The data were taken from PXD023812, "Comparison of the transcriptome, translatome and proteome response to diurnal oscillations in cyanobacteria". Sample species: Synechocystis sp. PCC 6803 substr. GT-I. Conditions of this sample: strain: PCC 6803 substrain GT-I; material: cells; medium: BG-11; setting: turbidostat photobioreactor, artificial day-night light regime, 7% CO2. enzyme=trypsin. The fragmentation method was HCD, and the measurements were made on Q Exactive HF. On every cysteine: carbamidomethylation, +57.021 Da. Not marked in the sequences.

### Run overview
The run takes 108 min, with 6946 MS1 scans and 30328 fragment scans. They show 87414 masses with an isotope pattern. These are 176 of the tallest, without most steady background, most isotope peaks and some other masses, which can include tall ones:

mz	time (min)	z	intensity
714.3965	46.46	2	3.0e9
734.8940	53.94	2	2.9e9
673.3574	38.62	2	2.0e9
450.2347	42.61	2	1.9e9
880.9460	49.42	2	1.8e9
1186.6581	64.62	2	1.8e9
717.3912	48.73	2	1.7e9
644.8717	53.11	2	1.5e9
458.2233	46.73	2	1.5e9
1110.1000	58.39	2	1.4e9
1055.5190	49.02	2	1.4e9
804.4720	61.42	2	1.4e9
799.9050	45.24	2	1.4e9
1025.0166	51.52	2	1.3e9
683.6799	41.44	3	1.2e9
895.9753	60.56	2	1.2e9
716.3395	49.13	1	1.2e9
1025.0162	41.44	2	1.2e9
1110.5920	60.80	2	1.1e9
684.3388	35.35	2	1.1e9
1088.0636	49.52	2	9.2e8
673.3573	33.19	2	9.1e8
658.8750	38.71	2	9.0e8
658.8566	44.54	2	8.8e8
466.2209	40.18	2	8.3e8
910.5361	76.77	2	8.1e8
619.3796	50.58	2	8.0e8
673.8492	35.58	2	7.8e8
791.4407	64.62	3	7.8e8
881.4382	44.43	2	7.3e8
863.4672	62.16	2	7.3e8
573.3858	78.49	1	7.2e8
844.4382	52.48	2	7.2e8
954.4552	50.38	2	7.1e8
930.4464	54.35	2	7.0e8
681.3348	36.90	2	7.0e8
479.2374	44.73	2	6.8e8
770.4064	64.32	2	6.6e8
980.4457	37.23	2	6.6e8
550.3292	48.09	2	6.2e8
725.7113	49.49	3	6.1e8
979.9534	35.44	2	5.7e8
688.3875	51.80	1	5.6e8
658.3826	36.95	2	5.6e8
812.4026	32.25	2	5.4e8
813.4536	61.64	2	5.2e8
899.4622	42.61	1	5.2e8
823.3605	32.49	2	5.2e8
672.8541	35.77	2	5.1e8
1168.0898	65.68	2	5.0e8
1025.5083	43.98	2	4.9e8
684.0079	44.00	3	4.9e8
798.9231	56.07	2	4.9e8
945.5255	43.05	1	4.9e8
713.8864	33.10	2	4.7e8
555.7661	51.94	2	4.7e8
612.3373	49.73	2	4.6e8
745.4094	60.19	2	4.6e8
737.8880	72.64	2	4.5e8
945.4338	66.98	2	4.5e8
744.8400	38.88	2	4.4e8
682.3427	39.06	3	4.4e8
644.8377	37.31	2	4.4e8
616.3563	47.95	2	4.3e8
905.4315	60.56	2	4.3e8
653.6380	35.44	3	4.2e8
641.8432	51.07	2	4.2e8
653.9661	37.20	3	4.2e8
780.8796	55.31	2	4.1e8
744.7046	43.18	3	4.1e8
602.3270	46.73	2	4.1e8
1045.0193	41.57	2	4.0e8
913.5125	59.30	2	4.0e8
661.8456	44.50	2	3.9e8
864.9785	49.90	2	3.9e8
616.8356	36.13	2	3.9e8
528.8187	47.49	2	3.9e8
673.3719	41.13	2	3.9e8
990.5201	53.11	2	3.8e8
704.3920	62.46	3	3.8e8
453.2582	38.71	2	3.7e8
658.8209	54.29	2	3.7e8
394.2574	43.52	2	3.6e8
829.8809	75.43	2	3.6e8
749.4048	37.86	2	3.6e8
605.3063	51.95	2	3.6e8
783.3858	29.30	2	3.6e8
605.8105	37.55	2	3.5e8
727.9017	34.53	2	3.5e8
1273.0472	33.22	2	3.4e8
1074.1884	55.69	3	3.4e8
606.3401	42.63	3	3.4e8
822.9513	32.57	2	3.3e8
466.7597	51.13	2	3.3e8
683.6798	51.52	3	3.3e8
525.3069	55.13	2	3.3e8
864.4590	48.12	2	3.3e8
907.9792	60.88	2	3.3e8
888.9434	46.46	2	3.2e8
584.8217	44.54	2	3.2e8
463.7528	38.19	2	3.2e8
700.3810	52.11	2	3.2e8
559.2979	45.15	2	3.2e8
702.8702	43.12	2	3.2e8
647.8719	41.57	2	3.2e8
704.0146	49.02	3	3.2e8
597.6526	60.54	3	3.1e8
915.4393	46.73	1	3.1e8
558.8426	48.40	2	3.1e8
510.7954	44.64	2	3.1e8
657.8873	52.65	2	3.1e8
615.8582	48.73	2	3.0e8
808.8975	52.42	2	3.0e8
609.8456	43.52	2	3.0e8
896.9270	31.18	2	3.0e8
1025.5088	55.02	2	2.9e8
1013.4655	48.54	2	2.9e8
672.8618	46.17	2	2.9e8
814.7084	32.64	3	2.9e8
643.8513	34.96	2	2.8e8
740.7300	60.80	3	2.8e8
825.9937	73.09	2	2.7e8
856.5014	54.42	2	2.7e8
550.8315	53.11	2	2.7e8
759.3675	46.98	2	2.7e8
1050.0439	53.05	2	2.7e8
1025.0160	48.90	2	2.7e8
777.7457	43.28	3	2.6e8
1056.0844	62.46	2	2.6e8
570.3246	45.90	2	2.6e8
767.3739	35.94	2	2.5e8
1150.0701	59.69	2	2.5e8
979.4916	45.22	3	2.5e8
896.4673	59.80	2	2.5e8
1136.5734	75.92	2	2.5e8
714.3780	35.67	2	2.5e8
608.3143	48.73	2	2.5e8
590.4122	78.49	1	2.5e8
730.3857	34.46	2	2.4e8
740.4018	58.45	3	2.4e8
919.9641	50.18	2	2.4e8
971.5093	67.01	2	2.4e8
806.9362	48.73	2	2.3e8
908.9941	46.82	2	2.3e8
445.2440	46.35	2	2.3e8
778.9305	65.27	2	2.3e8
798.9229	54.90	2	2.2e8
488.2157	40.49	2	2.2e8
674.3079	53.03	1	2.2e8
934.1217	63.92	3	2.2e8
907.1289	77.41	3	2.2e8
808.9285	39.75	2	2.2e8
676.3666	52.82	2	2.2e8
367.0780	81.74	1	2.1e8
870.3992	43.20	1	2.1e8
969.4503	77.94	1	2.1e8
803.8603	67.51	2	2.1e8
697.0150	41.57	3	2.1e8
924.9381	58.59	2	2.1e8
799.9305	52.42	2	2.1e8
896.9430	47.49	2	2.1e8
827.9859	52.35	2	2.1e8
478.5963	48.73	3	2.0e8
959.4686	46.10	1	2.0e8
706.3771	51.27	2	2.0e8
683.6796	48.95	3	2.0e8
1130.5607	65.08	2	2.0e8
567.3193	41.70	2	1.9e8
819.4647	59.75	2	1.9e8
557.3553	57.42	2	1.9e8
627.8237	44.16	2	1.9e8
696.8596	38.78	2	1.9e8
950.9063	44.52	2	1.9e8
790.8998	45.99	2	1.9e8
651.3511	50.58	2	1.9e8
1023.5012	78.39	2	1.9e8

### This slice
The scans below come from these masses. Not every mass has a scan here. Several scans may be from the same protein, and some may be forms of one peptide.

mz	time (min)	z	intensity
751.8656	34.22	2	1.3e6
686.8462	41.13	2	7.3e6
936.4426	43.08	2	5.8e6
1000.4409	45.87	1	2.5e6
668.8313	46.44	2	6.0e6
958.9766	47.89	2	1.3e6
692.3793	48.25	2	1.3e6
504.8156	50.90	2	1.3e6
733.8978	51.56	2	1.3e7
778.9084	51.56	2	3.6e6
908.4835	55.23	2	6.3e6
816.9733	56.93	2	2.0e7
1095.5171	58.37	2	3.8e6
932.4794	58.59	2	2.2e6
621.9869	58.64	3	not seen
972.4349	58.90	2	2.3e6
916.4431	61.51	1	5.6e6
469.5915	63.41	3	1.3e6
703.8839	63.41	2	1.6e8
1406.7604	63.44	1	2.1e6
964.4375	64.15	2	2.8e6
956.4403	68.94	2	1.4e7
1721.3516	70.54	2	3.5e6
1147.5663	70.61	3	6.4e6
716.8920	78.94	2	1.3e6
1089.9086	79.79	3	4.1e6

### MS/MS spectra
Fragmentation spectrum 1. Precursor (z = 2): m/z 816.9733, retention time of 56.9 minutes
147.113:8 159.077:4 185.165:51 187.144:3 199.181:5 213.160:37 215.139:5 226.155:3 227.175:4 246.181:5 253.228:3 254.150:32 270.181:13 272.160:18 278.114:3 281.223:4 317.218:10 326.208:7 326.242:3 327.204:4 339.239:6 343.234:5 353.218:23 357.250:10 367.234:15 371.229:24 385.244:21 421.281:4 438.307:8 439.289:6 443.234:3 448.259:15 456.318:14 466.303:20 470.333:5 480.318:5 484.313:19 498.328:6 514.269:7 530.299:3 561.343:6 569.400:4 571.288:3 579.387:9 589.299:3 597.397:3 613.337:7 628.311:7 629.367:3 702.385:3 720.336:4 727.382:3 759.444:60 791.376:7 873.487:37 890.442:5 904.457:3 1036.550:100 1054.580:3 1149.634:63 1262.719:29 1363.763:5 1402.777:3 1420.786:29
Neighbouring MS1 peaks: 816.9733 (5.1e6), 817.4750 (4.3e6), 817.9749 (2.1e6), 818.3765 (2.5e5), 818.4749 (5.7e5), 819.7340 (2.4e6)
Best candidate: VLGTLIYNPTLMAVK - 99%
Assignments:
m/z 147.113: y1
m/z 246.181: y2
m/z 317.218: y3
m/z 448.259: y4
m/z 561.343: y5
m/z 759.444: y7
m/z 873.487: y8
m/z 1036.550: y9
m/z 1149.634: y10
m/z 1262.719: y11
m/z 1363.763: y12
m/z 1420.786: y13
m/z 213.160: b2
m/z 270.181: b3
m/z 371.229: b4
m/z 484.313: b5
m/z 597.397: b6
m/z 1402.777: y13-18
m/z 702.385: y13-17^2
m/z 353.218: b4-18
m/z 466.303: b5-18
m/z 579.387: b6-18
m/z 185.165: a2
m/z 343.234: a4
m/z 456.318: a5
m/z 569.400: a6
m/z 159.077: GT internal
m/z 187.144: TL-28 internal
m/z 199.181: LI-28 internal
m/z 215.139: TL internal
m/z 227.175: LI internal
m/z 254.150: LGT-18 internal
m/z 272.160: LGT internal
m/z 278.114: YN internal
m/z 385.244: LGTL internal
m/z 443.234: PTLM internal
m/z 514.269: PTLMA internal
m/z 613.337: PTLMAV internal

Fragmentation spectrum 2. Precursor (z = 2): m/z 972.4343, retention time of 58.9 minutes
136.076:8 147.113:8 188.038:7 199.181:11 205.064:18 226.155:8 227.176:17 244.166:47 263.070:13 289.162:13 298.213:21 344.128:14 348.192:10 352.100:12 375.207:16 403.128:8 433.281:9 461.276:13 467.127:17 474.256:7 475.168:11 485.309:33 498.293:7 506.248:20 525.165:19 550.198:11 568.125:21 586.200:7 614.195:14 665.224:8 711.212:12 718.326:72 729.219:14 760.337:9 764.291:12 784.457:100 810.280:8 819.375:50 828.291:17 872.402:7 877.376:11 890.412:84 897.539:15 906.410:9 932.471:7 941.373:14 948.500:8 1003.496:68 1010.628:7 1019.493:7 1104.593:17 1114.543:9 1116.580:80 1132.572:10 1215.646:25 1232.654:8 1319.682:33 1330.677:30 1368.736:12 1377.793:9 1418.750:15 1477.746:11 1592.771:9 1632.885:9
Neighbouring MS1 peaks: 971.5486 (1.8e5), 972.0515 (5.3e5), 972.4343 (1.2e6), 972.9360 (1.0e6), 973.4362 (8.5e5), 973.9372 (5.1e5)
Best candidate: GM(ox)M(ox)DFDVLIATPDMMPK - 99%
Assignments:
m/z 147.113: y1
m/z 244.166: y2
m/z 375.207: y3
m/z 506.248: y4
m/z 718.326: y6
m/z 819.375: y7
m/z 890.412: y8
m/z 1003.496: y9
m/z 1116.580: y10
m/z 1215.646: y11
m/z 1330.677: y12
m/z 1477.746: y13
m/z 1592.771: y14
m/z 205.064: b2
m/z 352.100: b3
m/z 467.127: b4
m/z 614.195: b5
m/z 729.219: b6
m/z 828.291: b7
m/z 941.373: b8
m/z 226.155: y2-18
m/z 872.402: y8-18
m/z 403.128: b4-64
m/z 550.198: b5-64
m/z 665.224: b6-64
m/z 711.212: b6-18
m/z 764.291: b7-64
m/z 810.280: b7-18
m/z 877.376: b8-64
m/z 586.200: a5
m/z 263.070: M(ox)D internal
m/z 344.128: PDM internal
m/z 475.168: PDMM internal
m/z 525.165: M(ox)DFD internal
Another precursor seems to contribute: LIAYLNDELIPTTPALGK, 2+, precursor 971.55. Ions: b2 227.176, b3 298.213, b4 461.276, y5 485.309, y8 784.457, y9 897.539, b8 932.471, y10 1010.628, y13 1368.736

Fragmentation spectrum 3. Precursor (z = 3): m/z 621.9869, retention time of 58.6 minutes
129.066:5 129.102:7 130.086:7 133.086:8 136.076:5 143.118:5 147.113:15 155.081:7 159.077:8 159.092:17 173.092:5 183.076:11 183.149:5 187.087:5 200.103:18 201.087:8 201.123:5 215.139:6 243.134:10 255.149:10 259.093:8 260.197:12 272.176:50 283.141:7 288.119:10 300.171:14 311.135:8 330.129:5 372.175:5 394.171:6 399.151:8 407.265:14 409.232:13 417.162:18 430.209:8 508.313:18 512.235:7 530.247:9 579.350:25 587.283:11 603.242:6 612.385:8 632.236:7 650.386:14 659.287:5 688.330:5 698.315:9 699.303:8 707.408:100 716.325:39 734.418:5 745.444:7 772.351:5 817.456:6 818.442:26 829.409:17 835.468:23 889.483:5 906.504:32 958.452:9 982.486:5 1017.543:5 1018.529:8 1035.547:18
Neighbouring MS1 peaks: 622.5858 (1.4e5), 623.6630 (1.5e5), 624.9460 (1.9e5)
Best candidate: WISAEEIEAQGAATFLK - 99%
Assignments:
m/z 147.113: y1
m/z 260.197: y2
m/z 407.265: y3
m/z 508.313: y4
m/z 579.350: y5
m/z 650.386: y6
m/z 707.408: y7
m/z 835.468: y8
m/z 906.504: y9
m/z 1035.547: y10
m/z 300.171: b2
m/z 587.283: b5
m/z 716.325: b6
m/z 829.409: b7
m/z 958.452: b8
m/z 129.102: y1-18
m/z 130.086: y1-17
m/z 817.456: y8-18
m/z 818.442: y8-17
m/z 409.232: y8-18^2
m/z 889.483: y9-17
m/z 1017.543: y10-18
m/z 1018.529: y10-17
m/z 698.315: b6-18
m/z 272.176: a2
m/z 688.330: a6
m/z 129.066: GA internal
m/z 155.081: AT-18 internal
m/z 159.077: SA internal
m/z 173.092: AT internal
m/z 183.076: AE-18 internal
m/z 200.103: AQ internal
m/z 201.087: AE internal
m/z 201.123: IS internal
m/z 215.139: EI-28 internal
m/z 243.134: EI internal
m/z 259.093: EE internal
m/z 288.119: SAE internal
m/z 330.129: AEE internal
m/z 372.175: EEI internal
m/z 417.162: SAEE internal
m/z 159.092: immonium W

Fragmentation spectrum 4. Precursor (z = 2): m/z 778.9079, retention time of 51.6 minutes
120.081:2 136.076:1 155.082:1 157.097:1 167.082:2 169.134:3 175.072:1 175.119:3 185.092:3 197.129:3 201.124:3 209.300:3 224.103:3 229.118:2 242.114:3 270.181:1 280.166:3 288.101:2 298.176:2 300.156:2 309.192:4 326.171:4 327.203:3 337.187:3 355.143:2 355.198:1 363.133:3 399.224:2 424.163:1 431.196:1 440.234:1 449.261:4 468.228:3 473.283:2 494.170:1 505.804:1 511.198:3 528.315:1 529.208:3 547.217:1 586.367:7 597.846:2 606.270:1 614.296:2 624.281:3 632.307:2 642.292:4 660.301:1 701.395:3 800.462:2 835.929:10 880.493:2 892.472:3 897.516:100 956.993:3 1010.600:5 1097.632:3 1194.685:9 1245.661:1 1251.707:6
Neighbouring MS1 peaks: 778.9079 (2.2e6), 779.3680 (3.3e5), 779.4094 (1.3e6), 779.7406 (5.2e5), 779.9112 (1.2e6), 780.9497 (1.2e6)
Best candidate: SSMGPSIPVDINALR - 99%
Assignments:
m/z 175.119: y1
m/z 473.283: y4
m/z 586.367: y5
m/z 701.395: y6
m/z 800.462: y7
m/z 897.516: y8
m/z 449.261: y8^2
m/z 1010.600: y9
m/z 505.804: y9^2
m/z 1097.632: y10
m/z 1194.685: y11
m/z 597.846: y11^2
m/z 1251.707: y12
m/z 175.072: b2
m/z 363.133: b4
m/z 547.217: b6
m/z 660.301: b7
m/z 880.493: y8-17
m/z 288.101: b3-18
m/z 529.208: b6-18
m/z 642.292: b7-18
m/z 632.307: a7
m/z 155.082: GP internal
m/z 157.097: PS-28 internal
m/z 167.082: PS-18 internal
m/z 169.134: PV-28 internal
m/z 185.092: PS internal
m/z 197.129: PV internal
m/z 201.124: SI internal
m/z 224.103: GPS-18 internal
m/z 229.118: DI internal
m/z 242.114: GPS internal
m/z 280.166: PSI-18 internal
m/z 298.176: PSI internal
m/z 355.198: GPSI internal

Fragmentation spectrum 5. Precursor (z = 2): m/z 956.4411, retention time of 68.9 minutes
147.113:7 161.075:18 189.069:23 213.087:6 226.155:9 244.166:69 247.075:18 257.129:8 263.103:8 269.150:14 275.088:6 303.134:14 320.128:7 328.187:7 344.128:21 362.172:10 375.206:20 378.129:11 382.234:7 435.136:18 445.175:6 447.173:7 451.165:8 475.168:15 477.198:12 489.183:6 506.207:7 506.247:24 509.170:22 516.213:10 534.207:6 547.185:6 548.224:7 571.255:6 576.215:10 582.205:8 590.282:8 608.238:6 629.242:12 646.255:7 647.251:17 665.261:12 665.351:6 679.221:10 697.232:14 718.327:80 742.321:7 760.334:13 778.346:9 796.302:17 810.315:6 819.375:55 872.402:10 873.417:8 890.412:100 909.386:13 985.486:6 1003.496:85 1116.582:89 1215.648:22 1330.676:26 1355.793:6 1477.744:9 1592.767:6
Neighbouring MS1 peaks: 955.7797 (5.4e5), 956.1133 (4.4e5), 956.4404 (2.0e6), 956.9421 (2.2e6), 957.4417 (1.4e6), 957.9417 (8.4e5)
Relative to scan 2, the neutral mass is about 31.99 Da lighter. The peaks in common include scan 2's y7, y8, y9, y10, y11, y12, y13 and y14. Moved by the same mass: scan 2's b4 to 435.136, b5 to 582.205, b6 to 697.232, b7 to 796.302, b8 to 909.386.
Best candidate: GMMDFDVLIATPDMMPK - 99%
Assignments:
m/z 147.113: y1
m/z 244.166: y2
m/z 375.206: y3
m/z 506.247: y4
m/z 718.327: y6
m/z 819.375: y7
m/z 890.412: y8
m/z 1003.496: y9
m/z 1116.582: y10
m/z 1215.648: y11
m/z 1330.676: y12
m/z 1477.744: y13
m/z 1592.767: y14
m/z 189.069: b2
m/z 435.136: b4
m/z 582.205: b5
m/z 697.232: b6
m/z 796.302: b7
m/z 909.386: b8
m/z 226.155: y2-18
m/z 872.402: y8-18
m/z 985.486: y9-18
m/z 679.221: b6-18
m/z 161.075: a2
m/z 213.087: PD internal
m/z 247.075: MD internal
m/z 263.103: DF internal
m/z 328.187: DVL internal
m/z 344.128: PDM internal
m/z 362.172: FDV internal
m/z 378.129: DFD internal
m/z 445.175: TPDM internal
m/z 475.168: PDMM internal
m/z 477.198: DFDV internal
m/z 509.170: MDFD internal

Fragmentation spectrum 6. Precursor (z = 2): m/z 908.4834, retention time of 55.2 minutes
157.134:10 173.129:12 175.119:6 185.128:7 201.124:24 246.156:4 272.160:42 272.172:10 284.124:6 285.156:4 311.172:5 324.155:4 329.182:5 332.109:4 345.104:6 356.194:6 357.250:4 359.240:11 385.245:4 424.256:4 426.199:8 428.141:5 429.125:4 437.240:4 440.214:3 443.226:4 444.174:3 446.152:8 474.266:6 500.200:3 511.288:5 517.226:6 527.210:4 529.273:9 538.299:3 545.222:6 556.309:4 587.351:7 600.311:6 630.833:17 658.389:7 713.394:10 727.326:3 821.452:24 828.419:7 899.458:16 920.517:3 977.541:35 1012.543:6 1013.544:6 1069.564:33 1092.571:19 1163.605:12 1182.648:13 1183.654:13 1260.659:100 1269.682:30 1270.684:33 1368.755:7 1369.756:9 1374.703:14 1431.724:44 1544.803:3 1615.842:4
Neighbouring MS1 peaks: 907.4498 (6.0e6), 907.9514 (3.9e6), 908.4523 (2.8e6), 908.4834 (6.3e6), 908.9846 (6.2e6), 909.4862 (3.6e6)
Best candidate: SIAIGNPADGVYALDIAR - 99%
Assignments:
m/z 175.119: y1
m/z 246.156: y2
m/z 359.240: y3
m/z 474.266: y4
m/z 587.351: y5
m/z 658.389: y6
m/z 821.452: y7
m/z 920.517: y8
m/z 977.541: y9
m/z 1092.571: y10
m/z 1163.605: y11
m/z 1260.659: y12
m/z 630.833: y12^2
m/z 1374.703: y13
m/z 1431.724: y14
m/z 1544.803: y15
m/z 1615.842: y16
m/z 201.124: b2
m/z 272.160: b3
m/z 385.245: b4
m/z 556.309: b6
m/z 424.256: b5-18
m/z 538.299: b6-18
m/z 173.129: a2
m/z 357.250: a4
m/z 157.134: IA-28 internal
m/z 185.128: IA internal
m/z 284.124: PAD internal
m/z 285.156: IGN internal
m/z 356.194: AIGN internal
m/z 440.214: PADGV internal

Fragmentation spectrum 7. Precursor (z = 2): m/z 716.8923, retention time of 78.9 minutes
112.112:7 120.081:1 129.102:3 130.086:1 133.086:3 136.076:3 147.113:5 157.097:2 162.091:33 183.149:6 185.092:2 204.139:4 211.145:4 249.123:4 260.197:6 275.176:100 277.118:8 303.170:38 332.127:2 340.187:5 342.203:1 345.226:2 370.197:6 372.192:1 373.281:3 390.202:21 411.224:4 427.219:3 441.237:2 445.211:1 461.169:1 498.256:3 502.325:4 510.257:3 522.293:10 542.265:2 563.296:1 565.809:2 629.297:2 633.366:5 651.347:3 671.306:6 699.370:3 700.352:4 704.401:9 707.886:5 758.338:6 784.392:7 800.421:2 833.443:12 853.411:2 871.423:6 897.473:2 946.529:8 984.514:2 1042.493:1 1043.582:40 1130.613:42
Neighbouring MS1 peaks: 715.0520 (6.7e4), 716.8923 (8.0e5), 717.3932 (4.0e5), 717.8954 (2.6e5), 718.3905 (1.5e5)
Best candidate: (+26)-LYSPLEAMELLK - 70%
Assignments:
m/z 147.113: y1
m/z 260.197: y2
m/z 373.281: y3
m/z 502.325: y4
m/z 633.366: y5
m/z 704.401: y6
m/z 833.443: y7
m/z 946.529: y8
m/z 1043.582: y9
m/z 522.293: y9^2
m/z 1130.613: y10
m/z 565.809: y10^2
m/z 303.170: b2
m/z 390.202: b3
m/z 800.421: b7
m/z 129.102: y1-18
m/z 130.086: y1-17
m/z 372.192: b3-18
m/z 1042.493: b9-18
m/z 112.112: a1
m/z 275.176: a2
m/z 707.886: precursor-18^2
m/z 157.097: SP-28 internal
m/z 183.149: PL-28 internal
m/z 185.092: SP internal
m/z 211.145: PL internal
m/z 332.127: EAM internal
m/z 340.187: PLE internal
m/z 411.224: PLEA internal
m/z 427.219: SPLE internal
m/z 445.211: LEAM internal
m/z 461.169: EAME internal
m/z 542.265: PLEAM internal
m/z 671.306: PLEAME internal
m/z 136.076: immonium Y

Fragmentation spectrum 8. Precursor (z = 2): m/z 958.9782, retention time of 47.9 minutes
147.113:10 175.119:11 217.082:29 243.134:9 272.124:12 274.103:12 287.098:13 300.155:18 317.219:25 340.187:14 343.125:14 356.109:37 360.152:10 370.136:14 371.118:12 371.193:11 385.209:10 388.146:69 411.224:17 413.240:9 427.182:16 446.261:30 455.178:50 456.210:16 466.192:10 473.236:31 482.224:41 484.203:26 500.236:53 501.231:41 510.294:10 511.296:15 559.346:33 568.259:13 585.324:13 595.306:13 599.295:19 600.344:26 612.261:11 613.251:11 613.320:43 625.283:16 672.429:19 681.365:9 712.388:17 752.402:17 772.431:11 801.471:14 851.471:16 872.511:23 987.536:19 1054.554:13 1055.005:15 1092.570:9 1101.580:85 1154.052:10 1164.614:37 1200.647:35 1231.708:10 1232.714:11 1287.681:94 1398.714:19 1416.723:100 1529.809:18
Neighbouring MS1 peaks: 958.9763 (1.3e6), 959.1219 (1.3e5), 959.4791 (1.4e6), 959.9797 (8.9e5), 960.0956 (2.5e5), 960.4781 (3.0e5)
Best candidate: TN(deam)GNIESVNDAEIIEGIK - 98%
Assignments:
m/z 147.113: y1
m/z 317.219: y3
m/z 446.261: y4
m/z 559.346: y5
m/z 672.429: y6
m/z 801.471: y7
m/z 872.511: y8
m/z 987.536: y9
m/z 1101.580: y10
m/z 1200.647: y11
m/z 1287.681: y12
m/z 1416.723: y13
m/z 1529.809: y14
m/z 217.082: b2
m/z 274.103: b3
m/z 388.146: b4
m/z 501.231: b5
m/z 1398.714: y13-18
m/z 370.136: b4-18
m/z 371.118: b4-17
m/z 484.203: b5-17
m/z 612.261: b6-18
m/z 613.251: b6-17
m/z 360.152: a4
m/z 473.236: a5
m/z 243.134: IE internal
m/z 287.098: N(deam)GN internal
m/z 300.155: IEG internal
m/z 413.240: IIEG internal

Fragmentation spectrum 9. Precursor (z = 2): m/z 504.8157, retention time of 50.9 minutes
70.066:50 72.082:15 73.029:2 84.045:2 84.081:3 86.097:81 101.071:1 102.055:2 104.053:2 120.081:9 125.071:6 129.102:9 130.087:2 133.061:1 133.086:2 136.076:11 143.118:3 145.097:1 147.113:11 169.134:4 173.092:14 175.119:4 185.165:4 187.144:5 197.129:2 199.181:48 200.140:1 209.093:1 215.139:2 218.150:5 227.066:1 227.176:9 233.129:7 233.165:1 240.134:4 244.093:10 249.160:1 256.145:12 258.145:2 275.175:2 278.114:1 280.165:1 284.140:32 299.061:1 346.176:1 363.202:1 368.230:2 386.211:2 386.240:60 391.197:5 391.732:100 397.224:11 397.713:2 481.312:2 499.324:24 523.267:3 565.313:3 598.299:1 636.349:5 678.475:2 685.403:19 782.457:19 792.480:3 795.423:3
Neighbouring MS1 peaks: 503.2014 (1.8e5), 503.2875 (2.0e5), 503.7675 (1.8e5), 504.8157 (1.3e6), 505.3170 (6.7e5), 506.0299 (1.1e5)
Best candidate: LIPWIPAAK - 99%
Assignments:
m/z 147.113: y1
m/z 218.150: y2
m/z 386.240: y4
m/z 499.324: y5
m/z 685.403: y6
m/z 782.457: y7
m/z 391.732: y7^2
m/z 227.176: b2
m/z 129.102: y1-18
m/z 130.087: y1-17
m/z 200.140: y2-18
m/z 368.230: y4-18
m/z 199.181: a2
m/z 240.134: PAA internal
m/z 256.145: PW-28 internal
m/z 284.140: PW internal
m/z 397.224: IPW internal
m/z 565.313: PWIPA internal
m/z 636.349: PWIPAA internal
m/z 70.066: immonium P
m/z 84.081: immonium K-17
m/z 86.097: immonium L/I

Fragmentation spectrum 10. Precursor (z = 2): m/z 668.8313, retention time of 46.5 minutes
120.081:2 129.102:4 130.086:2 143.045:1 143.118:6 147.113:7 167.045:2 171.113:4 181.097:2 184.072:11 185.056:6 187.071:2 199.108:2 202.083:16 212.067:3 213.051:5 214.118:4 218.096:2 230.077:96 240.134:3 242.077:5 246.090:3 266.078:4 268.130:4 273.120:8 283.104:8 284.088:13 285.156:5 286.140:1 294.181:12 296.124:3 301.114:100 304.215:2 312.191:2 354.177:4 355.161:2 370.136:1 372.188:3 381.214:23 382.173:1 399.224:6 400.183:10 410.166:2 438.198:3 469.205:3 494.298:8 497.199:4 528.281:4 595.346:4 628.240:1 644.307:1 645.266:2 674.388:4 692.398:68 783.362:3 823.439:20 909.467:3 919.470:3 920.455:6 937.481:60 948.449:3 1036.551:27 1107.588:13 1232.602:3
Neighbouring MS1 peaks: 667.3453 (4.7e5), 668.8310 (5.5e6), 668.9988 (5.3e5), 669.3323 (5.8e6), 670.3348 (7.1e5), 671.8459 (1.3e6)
Best candidate: NDAVNMPTLSFK - 99%
Assignments:
m/z 147.113: y1
m/z 294.181: y2
m/z 381.214: y3
m/z 494.298: y4
m/z 595.346: y5
m/z 692.398: y6
m/z 823.439: y7
m/z 937.481: y8
m/z 1036.551: y9
m/z 1107.588: y10
m/z 230.077: b2
m/z 301.114: b3
m/z 400.183: b4
m/z 645.266: b6
m/z 129.102: y1-18
m/z 130.086: y1-17
m/z 674.388: y6-18
m/z 919.470: y8-18
m/z 920.455: y8-17
m/z 212.067: b2-18
m/z 213.051: b2-17
m/z 283.104: b3-18
m/z 284.088: b3-17
m/z 382.173: b4-18
m/z 497.199: b5-17
m/z 628.240: b6-17
m/z 202.083: a2
m/z 273.120: a3
m/z 372.188: a4
m/z 143.118: AV-28 internal
m/z 171.113: AV internal
m/z 181.097: PT-18 internal
m/z 187.071: DA internal
m/z 199.108: PT internal
m/z 214.118: VN internal
m/z 218.096: NM-28 internal
m/z 246.090: NM internal
m/z 285.156: AVN internal
m/z 286.140: DAV internal
m/z 312.191: PTL internal
m/z 399.224: PTLS internal
m/z 120.081: immonium F

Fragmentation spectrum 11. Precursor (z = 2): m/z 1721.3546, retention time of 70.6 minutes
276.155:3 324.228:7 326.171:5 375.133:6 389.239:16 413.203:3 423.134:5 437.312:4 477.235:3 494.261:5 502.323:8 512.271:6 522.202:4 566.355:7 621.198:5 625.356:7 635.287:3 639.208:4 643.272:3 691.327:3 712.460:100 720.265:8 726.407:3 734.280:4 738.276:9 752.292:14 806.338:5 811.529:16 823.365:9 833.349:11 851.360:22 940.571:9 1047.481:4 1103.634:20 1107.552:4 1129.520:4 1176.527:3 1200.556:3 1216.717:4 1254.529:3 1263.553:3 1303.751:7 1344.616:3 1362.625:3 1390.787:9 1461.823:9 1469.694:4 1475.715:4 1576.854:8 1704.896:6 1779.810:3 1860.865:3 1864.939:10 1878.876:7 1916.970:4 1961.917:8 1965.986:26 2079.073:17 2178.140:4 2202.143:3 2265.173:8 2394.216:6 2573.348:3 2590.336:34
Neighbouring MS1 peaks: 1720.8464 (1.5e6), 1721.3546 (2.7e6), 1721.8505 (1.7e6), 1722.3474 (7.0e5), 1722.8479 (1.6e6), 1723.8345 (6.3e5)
Best candidate: LSEFCDVPVESVITCQDASSIYEVPLILEK as its M+1 isotope - 99%
Assignments:
m/z 276.155: y2
m/z 389.239: y3
m/z 502.323: y4
m/z 712.460: y6
m/z 811.529: y7
m/z 940.571: y8
m/z 1103.634: y9
m/z 1216.717: y10
m/z 1303.751: y11
m/z 1390.787: y12
m/z 1461.823: y13
m/z 1576.854: y14
m/z 1704.896: y15
m/z 1864.939: y16
m/z 1965.986: y17
m/z 2079.073: y18
m/z 2178.140: y19
m/z 2265.173: y20
m/z 2394.216: y21
m/z 2590.336: y23
m/z 477.235: b4
m/z 752.292: b6
m/z 851.360: b7
m/z 1047.481: b9
m/z 1176.527: b10
m/z 1263.553: b11
m/z 1362.625: b12
m/z 1475.715: b13
m/z 734.280: b6-18
m/z 833.349: b7-18
m/z 1344.616: b12-18
m/z 823.365: a7
m/z 324.228: PLI internal
m/z 326.171: PVE internal
m/z 375.133: CDV internal
m/z 413.203: PVES internal
m/z 423.134: FCD internal
m/z 437.312: PLIL internal
m/z 512.271: PVESV internal
m/z 522.202: FCDV internal
m/z 566.355: PLILE internal
m/z 625.356: PVESVI internal

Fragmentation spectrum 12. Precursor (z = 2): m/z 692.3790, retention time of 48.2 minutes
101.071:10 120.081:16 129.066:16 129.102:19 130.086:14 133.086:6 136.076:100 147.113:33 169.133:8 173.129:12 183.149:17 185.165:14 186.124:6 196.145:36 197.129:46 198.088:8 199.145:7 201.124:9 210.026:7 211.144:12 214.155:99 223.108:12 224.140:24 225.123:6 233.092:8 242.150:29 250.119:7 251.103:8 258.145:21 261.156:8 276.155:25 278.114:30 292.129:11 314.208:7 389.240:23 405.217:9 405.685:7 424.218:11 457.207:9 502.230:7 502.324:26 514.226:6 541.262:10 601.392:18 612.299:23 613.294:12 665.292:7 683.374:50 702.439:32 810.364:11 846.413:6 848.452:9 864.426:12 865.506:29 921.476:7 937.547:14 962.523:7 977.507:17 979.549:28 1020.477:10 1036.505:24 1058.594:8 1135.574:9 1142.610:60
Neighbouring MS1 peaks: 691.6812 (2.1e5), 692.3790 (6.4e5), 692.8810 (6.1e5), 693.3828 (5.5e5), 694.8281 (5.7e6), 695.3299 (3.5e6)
Best candidate: QIYNYTVLLEK - 99%
Assignments:
m/z 147.113: y1
m/z 276.155: y2
m/z 389.240: y3
m/z 502.324: y4
m/z 601.392: y5
m/z 702.439: y6
m/z 865.506: y7
m/z 979.549: y8
m/z 1142.610: y9
m/z 242.150: b2
m/z 405.217: b3
m/z 129.102: y1-18
m/z 130.086: y1-17
m/z 258.145: y2-18
m/z 962.523: y8-17
m/z 224.140: b2-18
m/z 225.123: b2-17
m/z 502.230: b4-17
m/z 665.292: b5-17
m/z 864.426: b7-18
m/z 977.507: b8-18
m/z 101.071: a1
m/z 214.155: a2
m/z 683.374: precursor-18^2
m/z 173.129: TV-28 internal
m/z 201.124: TV internal
m/z 250.119: YN-28 internal
m/z 278.114: YN internal
m/z 314.208: TVL internal
m/z 136.076: immonium Y

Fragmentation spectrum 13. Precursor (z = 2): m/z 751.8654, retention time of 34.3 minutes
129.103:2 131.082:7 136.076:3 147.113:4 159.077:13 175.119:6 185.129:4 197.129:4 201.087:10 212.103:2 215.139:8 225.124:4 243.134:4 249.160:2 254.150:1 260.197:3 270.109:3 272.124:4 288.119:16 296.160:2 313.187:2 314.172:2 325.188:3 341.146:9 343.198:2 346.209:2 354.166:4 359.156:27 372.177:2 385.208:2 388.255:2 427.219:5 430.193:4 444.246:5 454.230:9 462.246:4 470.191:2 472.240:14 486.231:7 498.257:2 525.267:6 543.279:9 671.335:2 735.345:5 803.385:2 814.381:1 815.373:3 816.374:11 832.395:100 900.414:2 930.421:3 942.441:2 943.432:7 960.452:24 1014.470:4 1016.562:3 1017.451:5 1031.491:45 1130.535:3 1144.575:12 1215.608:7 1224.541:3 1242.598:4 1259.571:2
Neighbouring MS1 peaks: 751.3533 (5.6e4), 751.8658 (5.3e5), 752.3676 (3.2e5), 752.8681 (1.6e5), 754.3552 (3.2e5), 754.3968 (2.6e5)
Best candidate: SAEALAQPGSETWR - 99%
Assignments:
m/z 175.119: y1
m/z 462.246: y3
m/z 735.345: y6
m/z 832.395: y7
m/z 960.452: y8
m/z 1031.491: y9
m/z 1144.575: y10
m/z 1215.608: y11
m/z 159.077: b2
m/z 288.119: b3
m/z 359.156: b4
m/z 472.240: b5
m/z 543.279: b6
m/z 671.335: b7
m/z 814.381: y7-18
m/z 815.373: y7-17
m/z 942.441: y8-18
m/z 943.432: y8-17
m/z 1014.470: y9-17
m/z 270.109: b3-18
m/z 341.146: b4-18
m/z 454.230: b5-18
m/z 525.267: b6-18
m/z 131.082: a2
m/z 444.246: a5
m/z 185.129: AL internal
m/z 201.087: AE internal
m/z 272.124: AEA internal
m/z 296.160: EAL-18 internal
m/z 313.187: LAQ internal
m/z 314.172: EAL internal
m/z 385.208: AEAL internal

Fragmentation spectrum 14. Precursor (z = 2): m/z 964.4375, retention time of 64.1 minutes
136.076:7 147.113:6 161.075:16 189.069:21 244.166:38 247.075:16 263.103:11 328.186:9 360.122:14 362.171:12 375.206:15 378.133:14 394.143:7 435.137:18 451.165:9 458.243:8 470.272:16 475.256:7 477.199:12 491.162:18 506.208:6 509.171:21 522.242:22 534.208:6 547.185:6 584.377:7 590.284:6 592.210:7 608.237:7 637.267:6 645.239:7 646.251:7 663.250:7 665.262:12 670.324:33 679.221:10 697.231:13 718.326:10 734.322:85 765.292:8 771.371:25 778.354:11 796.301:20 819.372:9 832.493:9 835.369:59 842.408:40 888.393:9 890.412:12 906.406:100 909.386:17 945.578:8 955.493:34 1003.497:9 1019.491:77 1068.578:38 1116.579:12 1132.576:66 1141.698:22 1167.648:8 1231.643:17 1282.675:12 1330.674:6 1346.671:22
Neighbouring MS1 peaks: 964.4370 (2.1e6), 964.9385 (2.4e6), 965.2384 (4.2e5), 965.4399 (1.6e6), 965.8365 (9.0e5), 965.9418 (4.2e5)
Compared with scan 2, this peptide measures about 15.99 Da lighter. Shared peaks include that scan's y1, y2 and y3. Shifted by that mass: scan 2's b2 to 189.069.
Best candidate: GMMDFDVLIATPDM(ox)MPK - 95%
Assignments:
m/z 147.113: y1
m/z 244.166: y2
m/z 375.206: y3
m/z 522.242: y4
m/z 637.267: y5
m/z 734.322: y6
m/z 835.369: y7
m/z 906.406: y8
m/z 1019.491: y9
m/z 1132.576: y10
m/z 1231.643: y11
m/z 1346.671: y12
m/z 189.069: b2
m/z 435.137: b4
m/z 697.231: b6
m/z 796.301: b7
m/z 909.386: b8
m/z 458.243: y4-64
m/z 670.324: y6-64
m/z 771.371: y7-64
m/z 842.408: y8-64
m/z 888.393: y8-18
m/z 955.493: y9-64
m/z 1068.578: y10-64
m/z 1167.648: y11-64
m/z 1282.675: y12-64
m/z 679.221: b6-18
m/z 161.075: a2
m/z 247.075: MD internal
m/z 263.103: DF internal
m/z 328.186: DVL internal
m/z 360.122: PDM(ox) internal
m/z 362.171: FDV internal
m/z 378.133: DFD internal
m/z 394.143: MDF internal
m/z 475.256: FDVL internal
m/z 477.199: DFDV internal
m/z 491.162: PDM(ox)M internal
m/z 509.171: MDFD internal

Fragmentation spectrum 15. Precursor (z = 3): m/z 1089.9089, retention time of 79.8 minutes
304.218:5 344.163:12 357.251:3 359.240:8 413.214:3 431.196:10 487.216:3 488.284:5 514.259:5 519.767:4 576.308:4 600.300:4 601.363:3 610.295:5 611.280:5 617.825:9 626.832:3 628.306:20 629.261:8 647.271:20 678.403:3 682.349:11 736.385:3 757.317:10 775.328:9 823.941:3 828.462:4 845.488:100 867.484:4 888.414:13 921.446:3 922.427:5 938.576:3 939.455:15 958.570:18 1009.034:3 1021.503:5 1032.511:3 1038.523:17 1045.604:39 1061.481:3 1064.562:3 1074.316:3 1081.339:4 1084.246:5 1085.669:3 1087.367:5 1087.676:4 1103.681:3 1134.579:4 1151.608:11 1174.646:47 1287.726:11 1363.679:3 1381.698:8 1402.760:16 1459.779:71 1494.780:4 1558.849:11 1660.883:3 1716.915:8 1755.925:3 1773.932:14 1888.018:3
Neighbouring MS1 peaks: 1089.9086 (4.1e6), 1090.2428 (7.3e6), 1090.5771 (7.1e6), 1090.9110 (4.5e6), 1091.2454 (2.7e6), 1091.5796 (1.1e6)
Best candidate: VAQNTNPDVVITEIGGTVGDIESLPFLEAIR - 99%
Assignments:
m/z 359.240: y3
m/z 488.284: y4
m/z 601.363: y5
m/z 845.488: y7
m/z 958.570: y8
m/z 1045.604: y9
m/z 1174.646: y10
m/z 1287.726: y11
m/z 1402.760: y12
m/z 1459.779: y13
m/z 1558.849: y14
m/z 1716.915: y16
m/z 1773.932: y17
m/z 413.214: b4
m/z 514.259: b5
m/z 628.306: b6
m/z 939.455: b9
m/z 1038.523: b10
m/z 1151.608: b11
m/z 1381.698: b13
m/z 1494.780: b14
m/z 828.462: y7-17
m/z 1755.925: y17-18
m/z 610.295: b6-18
m/z 611.280: b6-17
m/z 921.446: b9-18
m/z 922.427: b9-17
m/z 1021.503: b10-17
m/z 1134.579: b11-17
m/z 1363.679: b13-18

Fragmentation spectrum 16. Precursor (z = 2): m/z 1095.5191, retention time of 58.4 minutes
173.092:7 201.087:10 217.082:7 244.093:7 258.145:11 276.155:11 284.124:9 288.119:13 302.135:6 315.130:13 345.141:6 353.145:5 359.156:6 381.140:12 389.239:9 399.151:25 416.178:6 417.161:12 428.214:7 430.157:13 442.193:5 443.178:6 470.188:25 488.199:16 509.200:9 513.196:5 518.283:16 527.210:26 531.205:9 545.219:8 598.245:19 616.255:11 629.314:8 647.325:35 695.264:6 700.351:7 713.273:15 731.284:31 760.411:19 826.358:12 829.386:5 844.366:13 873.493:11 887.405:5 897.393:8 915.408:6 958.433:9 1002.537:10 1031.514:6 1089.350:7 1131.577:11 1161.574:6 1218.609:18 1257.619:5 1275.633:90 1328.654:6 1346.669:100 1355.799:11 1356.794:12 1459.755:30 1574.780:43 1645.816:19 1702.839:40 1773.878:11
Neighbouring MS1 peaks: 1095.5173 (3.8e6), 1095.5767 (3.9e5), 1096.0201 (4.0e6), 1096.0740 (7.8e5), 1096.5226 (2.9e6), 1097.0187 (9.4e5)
Best candidate: EATDAGADIAGSEELIEEIQ(deam)K - 99%
Assignments:
m/z 276.155: y2
m/z 389.239: y3
m/z 518.283: y4
m/z 647.325: y5
m/z 760.411: y6
m/z 873.493: y7
m/z 1002.537: y8
m/z 1131.577: y9
m/z 1218.609: y10
m/z 1275.633: y11
m/z 1346.669: y12
m/z 1459.755: y13
m/z 1574.780: y14
m/z 1645.816: y15
m/z 1702.839: y16
m/z 1773.878: y17
m/z 201.087: b2
m/z 302.135: b3
m/z 417.161: b4
m/z 488.199: b5
m/z 545.219: b6
m/z 616.255: b7
m/z 731.284: b8
m/z 844.366: b9
m/z 915.408: b10
m/z 258.145: y2-18
m/z 629.314: y5-18
m/z 1257.619: y11-18
m/z 1328.654: y12-18
m/z 284.124: b3-18
m/z 399.151: b4-18
m/z 470.188: b5-18
m/z 527.210: b6-18
m/z 598.245: b7-18
m/z 713.273: b8-18
m/z 826.358: b9-18
m/z 897.393: b10-18
m/z 173.092: a2
m/z 887.405: a10
m/z 217.082: TD internal
m/z 244.093: DAG internal
m/z 288.119: ATD internal
m/z 315.130: DAGA internal
m/z 345.141: TDAG internal
m/z 359.156: ATDA internal

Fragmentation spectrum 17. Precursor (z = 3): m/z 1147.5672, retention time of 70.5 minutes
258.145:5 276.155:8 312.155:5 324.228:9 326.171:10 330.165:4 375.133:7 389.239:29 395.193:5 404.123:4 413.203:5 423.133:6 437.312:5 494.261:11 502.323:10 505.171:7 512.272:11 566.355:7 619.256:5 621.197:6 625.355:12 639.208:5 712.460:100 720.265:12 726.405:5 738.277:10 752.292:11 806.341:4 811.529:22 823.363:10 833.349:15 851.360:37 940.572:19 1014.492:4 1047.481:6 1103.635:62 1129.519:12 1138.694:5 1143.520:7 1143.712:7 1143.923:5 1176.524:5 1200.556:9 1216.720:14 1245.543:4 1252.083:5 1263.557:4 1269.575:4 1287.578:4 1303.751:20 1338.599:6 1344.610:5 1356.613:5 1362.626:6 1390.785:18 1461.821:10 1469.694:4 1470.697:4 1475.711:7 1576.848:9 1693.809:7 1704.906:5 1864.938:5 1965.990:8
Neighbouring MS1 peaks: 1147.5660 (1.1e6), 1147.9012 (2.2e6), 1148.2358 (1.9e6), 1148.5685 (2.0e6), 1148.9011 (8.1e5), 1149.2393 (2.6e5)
Best candidate: LSEFCDVPVESVITCQDASSIYEVPLILEK - 99%
Assignments:
m/z 276.155: y2
m/z 389.239: y3
m/z 502.323: y4
m/z 712.460: y6
m/z 811.529: y7
m/z 940.572: y8
m/z 1103.635: y9
m/z 1216.720: y10
m/z 1303.751: y11
m/z 1390.785: y12
m/z 1461.821: y13
m/z 1576.848: y14
m/z 1704.906: y15
m/z 1864.938: y16
m/z 1965.990: y17
m/z 330.165: b3
m/z 752.292: b6
m/z 851.360: b7
m/z 1047.481: b9
m/z 1176.524: b10
m/z 1263.557: b11
m/z 1362.626: b12
m/z 1475.711: b13
m/z 258.145: y2-18
m/z 312.155: b3-18
m/z 619.256: b5-18
m/z 833.349: b7-18
m/z 1245.543: b11-18
m/z 1344.610: b12-18
m/z 823.363: a7
m/z 324.228: PLI internal
m/z 326.171: PVE internal
m/z 375.133: CDV internal
m/z 404.123: CQD internal
m/z 413.203: PVES internal
m/z 423.133: FCD internal
m/z 437.312: PLIL internal
m/z 505.171: TCQD internal
m/z 512.272: PVESV internal
m/z 566.355: PLILE internal
m/z 625.355: PVESVI internal

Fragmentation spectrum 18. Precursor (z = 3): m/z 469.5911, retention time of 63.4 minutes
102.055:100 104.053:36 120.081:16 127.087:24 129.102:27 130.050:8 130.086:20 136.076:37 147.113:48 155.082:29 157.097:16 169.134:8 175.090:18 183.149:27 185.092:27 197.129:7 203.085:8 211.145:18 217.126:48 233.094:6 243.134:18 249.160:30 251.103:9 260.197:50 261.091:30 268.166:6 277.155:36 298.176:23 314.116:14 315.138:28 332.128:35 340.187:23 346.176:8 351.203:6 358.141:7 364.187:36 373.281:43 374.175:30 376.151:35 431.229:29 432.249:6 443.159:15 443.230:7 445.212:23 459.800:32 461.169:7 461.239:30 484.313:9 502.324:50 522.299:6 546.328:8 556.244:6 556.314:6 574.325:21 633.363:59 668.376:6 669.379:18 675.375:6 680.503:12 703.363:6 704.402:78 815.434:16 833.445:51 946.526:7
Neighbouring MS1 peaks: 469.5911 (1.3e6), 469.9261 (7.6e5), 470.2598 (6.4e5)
Best candidate: LYSPLEAMELLK - 99%
Assignments:
m/z 147.113: y1
m/z 260.197: y2
m/z 373.281: y3
m/z 502.324: y4
m/z 633.363: y5
m/z 704.402: y6
m/z 833.445: y7
m/z 946.526: y8
m/z 522.299: y9^2
m/z 277.155: b2
m/z 364.187: b3
m/z 461.239: b4
m/z 574.325: b5
m/z 703.363: b6
m/z 129.102: y1-18
m/z 130.086: y1-17
m/z 484.313: y4-18
m/z 815.434: y7-18
m/z 346.176: b3-18
m/z 443.230: b4-18
m/z 556.314: b5-18
m/z 249.160: a2
m/z 546.328: a5
m/z 675.375: a6
m/z 157.097: SP-28 internal
m/z 175.090: AM-28 internal
m/z 183.149: PL-28 internal
m/z 185.092: SP internal
m/z 203.085: AM internal
m/z 211.145: PL internal
m/z 233.094: ME-28 internal
m/z 243.134: LE internal
m/z 251.103: YS internal
m/z 261.091: ME internal
m/z 298.176: SPL internal
m/z 314.116: EAM-18 internal
m/z 332.128: EAM internal
m/z 340.187: PLE internal
m/z 374.175: MEL internal
m/z 445.212: LEAM internal
m/z 461.169: EAME internal
m/z 102.055: immonium E
m/z 104.053: immonium M
m/z 136.076: immonium Y

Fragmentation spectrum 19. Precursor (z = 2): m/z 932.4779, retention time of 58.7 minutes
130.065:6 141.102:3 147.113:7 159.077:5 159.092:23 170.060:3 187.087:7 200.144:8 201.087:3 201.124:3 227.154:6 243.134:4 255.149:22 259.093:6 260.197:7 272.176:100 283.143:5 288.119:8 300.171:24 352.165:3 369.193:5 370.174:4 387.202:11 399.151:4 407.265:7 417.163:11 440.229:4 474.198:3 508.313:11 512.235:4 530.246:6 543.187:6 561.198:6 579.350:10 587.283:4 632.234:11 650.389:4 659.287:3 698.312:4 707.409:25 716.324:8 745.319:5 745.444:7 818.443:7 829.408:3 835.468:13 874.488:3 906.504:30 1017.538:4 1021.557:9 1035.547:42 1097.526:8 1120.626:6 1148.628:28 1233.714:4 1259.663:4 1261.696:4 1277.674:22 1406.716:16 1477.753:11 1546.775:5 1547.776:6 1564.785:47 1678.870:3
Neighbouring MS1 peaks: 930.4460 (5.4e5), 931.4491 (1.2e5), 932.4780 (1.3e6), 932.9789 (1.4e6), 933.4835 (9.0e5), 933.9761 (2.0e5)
Same neutral mass as scan 3, at another charge and at about the same time. Recurring here: that scan's y3, y4, y5, y6, y7, y8, y9 and y10.
Best candidate: WISAEEIEAQGAATFLK - 99%
Assignments:
m/z 147.113: y1
m/z 260.197: y2
m/z 407.265: y3
m/z 508.313: y4
m/z 579.350: y5
m/z 650.389: y6
m/z 707.409: y7
m/z 835.468: y8
m/z 906.504: y9
m/z 1035.547: y10
m/z 1148.628: y11
m/z 1277.674: y12
m/z 1406.716: y13
m/z 1477.753: y14
m/z 1564.785: y15
m/z 300.171: b2
m/z 387.202: b3
m/z 587.283: b5
m/z 716.324: b6
m/z 829.408: b7
m/z 818.443: y8-17
m/z 1017.538: y10-18
m/z 1259.663: y12-18
m/z 1546.775: y15-18
m/z 369.193: b3-18
m/z 440.229: b4-18
m/z 698.312: b6-18
m/z 272.176: a2
m/z 159.077: SA internal
m/z 201.087: AE internal
m/z 201.124: IS internal
m/z 243.134: EI internal
m/z 259.093: EE internal
m/z 288.119: SAE internal
m/z 417.163: SAEE internal
m/z 159.092: immonium W
m/z 1547.776: y15-18+i

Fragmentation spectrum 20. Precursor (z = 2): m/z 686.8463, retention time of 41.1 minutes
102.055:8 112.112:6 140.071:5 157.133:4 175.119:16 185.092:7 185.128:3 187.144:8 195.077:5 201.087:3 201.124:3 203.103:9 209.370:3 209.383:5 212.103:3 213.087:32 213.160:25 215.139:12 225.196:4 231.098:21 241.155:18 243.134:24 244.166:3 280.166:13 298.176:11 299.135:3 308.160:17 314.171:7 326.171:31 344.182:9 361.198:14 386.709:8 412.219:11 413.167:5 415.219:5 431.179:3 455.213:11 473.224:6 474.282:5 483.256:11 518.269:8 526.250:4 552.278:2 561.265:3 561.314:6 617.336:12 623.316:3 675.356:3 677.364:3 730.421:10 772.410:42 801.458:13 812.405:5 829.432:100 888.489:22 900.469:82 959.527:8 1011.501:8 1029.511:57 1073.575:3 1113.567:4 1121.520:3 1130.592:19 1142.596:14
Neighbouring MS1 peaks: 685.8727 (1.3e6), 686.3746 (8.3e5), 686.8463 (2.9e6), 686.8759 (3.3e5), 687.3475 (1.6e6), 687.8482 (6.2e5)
Best candidate: ETIEAGPNSIWR - 99%
Assignments:
m/z 175.119: y1
m/z 361.198: y2
m/z 474.282: y3
m/z 561.314: y4
m/z 675.356: y5
m/z 772.410: y6
m/z 386.709: y6^2
m/z 829.432: y7
m/z 415.219: y7^2
m/z 900.469: y8
m/z 1029.511: y9
m/z 1142.596: y10
m/z 231.098: b2
m/z 344.182: b3
m/z 473.224: b4
m/z 812.405: y7-17
m/z 1011.501: y9-18
m/z 213.087: b2-18
m/z 326.171: b3-18
m/z 455.213: b4-18
m/z 526.250: b5-18
m/z 102.055: a1
m/z 203.103: a2
m/z 187.144: TI-28 internal
m/z 201.087: EA internal
m/z 201.124: SI internal
m/z 212.103: PN internal
m/z 215.139: TI internal
m/z 243.134: IE internal
m/z 299.135: PNS internal
m/z 314.171: IEA internal
m/z 412.219: PNSI internal

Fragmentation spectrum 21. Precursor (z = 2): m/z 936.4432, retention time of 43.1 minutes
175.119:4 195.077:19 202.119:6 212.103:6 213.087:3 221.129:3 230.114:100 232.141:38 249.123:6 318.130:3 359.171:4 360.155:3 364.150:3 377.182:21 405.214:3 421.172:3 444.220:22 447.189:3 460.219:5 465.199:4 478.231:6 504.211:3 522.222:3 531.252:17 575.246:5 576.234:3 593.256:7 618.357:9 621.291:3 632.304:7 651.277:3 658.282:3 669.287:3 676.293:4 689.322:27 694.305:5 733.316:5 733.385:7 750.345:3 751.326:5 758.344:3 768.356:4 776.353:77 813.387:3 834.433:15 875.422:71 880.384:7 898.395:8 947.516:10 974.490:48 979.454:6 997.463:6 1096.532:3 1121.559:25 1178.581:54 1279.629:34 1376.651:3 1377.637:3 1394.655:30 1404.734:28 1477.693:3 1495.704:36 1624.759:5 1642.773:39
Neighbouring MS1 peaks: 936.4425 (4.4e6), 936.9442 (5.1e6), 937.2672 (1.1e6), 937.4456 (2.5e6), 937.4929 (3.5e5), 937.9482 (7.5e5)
Best candidate: TQFTDTGFVVSGTSPDGR - 99%
Assignments:
m/z 175.119: y1
m/z 232.141: y2
m/z 444.220: y4
m/z 531.252: y5
m/z 632.304: y6
m/z 689.322: y7
m/z 776.353: y8
m/z 875.422: y9
m/z 974.490: y10
m/z 1121.559: y11
m/z 1178.581: y12
m/z 1279.629: y13
m/z 1394.655: y14
m/z 1495.704: y15
m/z 1642.773: y16
m/z 230.114: b2
m/z 377.182: b3
m/z 478.231: b4
m/z 593.256: b5
m/z 694.305: b6
m/z 751.326: b7
m/z 898.395: b8
m/z 997.463: b9
m/z 1096.532: b10
m/z 758.344: y8-18
m/z 1376.651: y14-18
m/z 1377.637: y14-17
m/z 1477.693: y15-18
m/z 1624.759: y16-18
m/z 212.103: b2-18
m/z 213.087: b2-17
m/z 359.171: b3-18
m/z 360.155: b3-17
m/z 460.219: b4-18
m/z 575.246: b5-18
m/z 576.234: b5-17
m/z 676.293: b6-18
m/z 733.316: b7-18
m/z 880.384: b8-18
m/z 979.454: b9-18
m/z 202.119: a2
m/z 221.129: FT-28 internal
m/z 249.123: FT internal
m/z 318.130: TDT internal
m/z 364.150: FTD internal
m/z 405.214: TGFV internal
m/z 421.172: DTGF internal
m/z 465.199: FTDT internal

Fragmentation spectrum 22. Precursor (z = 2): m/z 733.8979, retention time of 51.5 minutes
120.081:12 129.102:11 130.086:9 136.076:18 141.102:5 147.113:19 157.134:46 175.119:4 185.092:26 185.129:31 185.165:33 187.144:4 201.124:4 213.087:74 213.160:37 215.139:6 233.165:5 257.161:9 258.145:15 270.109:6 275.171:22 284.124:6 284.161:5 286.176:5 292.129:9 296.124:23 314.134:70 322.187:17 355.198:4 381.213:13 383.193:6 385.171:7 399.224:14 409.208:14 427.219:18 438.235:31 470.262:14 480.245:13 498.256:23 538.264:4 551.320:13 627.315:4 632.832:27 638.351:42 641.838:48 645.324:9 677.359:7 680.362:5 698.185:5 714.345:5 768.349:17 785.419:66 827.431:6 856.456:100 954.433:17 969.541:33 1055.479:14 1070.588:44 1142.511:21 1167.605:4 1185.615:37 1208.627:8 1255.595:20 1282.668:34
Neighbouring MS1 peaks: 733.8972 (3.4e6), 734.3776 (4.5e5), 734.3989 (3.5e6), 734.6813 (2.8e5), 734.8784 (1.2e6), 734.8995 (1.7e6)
Best candidate: IAPDTLAFSLYQK - 99%
Assignments:
m/z 147.113: y1
m/z 275.171: y2
m/z 438.235: y3
m/z 551.320: y4
m/z 638.351: y5
m/z 785.419: y6
m/z 856.456: y7
m/z 969.541: y8
m/z 1070.588: y9
m/z 1185.615: y10
m/z 1282.668: y11
m/z 641.838: y11^2
m/z 677.359: y12^2
m/z 185.129: b2
m/z 498.256: b5
m/z 129.102: y1-18
m/z 130.086: y1-17
m/z 257.161: y2-18
m/z 258.145: y2-17
m/z 1167.605: y10-18
m/z 632.832: y11-18^2
m/z 480.245: b5-18
m/z 157.134: a2
m/z 470.262: a5
m/z 185.092: PD-28 internal
m/z 187.144: TL-28 internal
m/z 201.124: SL internal
m/z 213.087: PD internal
m/z 215.139: TL internal
m/z 284.124: APD internal
m/z 286.176: TLA internal
m/z 292.129: YQ internal
m/z 296.124: PDT-18 internal
m/z 314.134: PDT internal
m/z 385.171: APDT internal
m/z 427.219: PDTL internal
m/z 645.324: PDTLAF internal
m/z 120.081: immonium F
m/z 136.076: immonium Y

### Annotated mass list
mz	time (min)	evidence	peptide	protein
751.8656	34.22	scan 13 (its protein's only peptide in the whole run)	SAEALAQPGSETWR	slr1167 (rests on one peptide)
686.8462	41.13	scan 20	ETIEAGPNSIWR	thrC
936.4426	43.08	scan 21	TQFTDTGFVVSGTSPDGR	pyrG
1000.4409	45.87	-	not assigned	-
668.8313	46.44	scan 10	NDAVNMPTLSFK	thrC
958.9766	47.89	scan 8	TN(deam)GNIESVNDAEIIEGIK	thrC
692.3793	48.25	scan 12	QIYNYTVLLEK	ssr1765
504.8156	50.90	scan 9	LIPWIPAAK	pyrG
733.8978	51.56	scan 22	IAPDTLAFSLYQK	pyrG
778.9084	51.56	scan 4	SSMGPSIPVDINALR	rplA
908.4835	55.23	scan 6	SIAIGNPADGVYALDIAR	thrC
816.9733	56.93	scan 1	VLGTLIYNPTLMAVK	thrC
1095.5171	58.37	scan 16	EATDAGADIAGSEELIEEIQ(deam)K	rplA
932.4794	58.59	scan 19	WISAEEIEAQGAATFLK	pyrG
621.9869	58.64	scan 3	WISAEEIEAQGAATFLK	pyrG
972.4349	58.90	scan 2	GM(ox)M(ox)DFDVLIATPDMMPK	rplA
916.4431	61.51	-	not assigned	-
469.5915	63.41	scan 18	LYSPLEAMELLK	rplA
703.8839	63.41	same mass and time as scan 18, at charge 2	LYSPLEAMELLK	rplA
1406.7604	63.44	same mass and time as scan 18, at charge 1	LYSPLEAMELLK	rplA
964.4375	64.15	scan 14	GMMDFDVLIATPDM(ox)MPK	rplA
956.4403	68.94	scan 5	GMMDFDVLIATPDMMPK	rplA
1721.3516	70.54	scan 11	LSEFCDVPVESVITCQDASSIYEVPLILEK as its M+1 isotope	pyrG
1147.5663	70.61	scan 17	LSEFCDVPVESVITCQDASSIYEVPLILEK	pyrG
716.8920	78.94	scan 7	(+26)-LYSPLEAMELLK (uncertain)	rplA, if the peptide is right
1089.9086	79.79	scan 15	VAQNTNPDVVITEIGGTVGDIESLPFLEAIR	pyrG

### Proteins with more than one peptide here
- Scans 1, 6, 8, 10 and 20: 5 peptides of Threonine synthase (thrC, P73711). These scans cover residues 58-69, 110-121, 176-190, 309-326 and 328-345 of its 433 residues.
- Scans 2, 4, 5, 14, 16 and 18: 4 peptides of Large ribosomal subunit protein uL1 (rplA, P36236). These scans cover residues 21-32, 87-124 and 217-231 of its 238 residues. Scan 7 may belong here too.
- Scans 3, 9, 11, 15, 17, 19, 21 and 22: 6 peptides of CTP synthase (pyrG, P74208). These scans cover residues 129-159, 177-185, 225-254, 328-344, 440-452 and 471-488 of its 552 residues.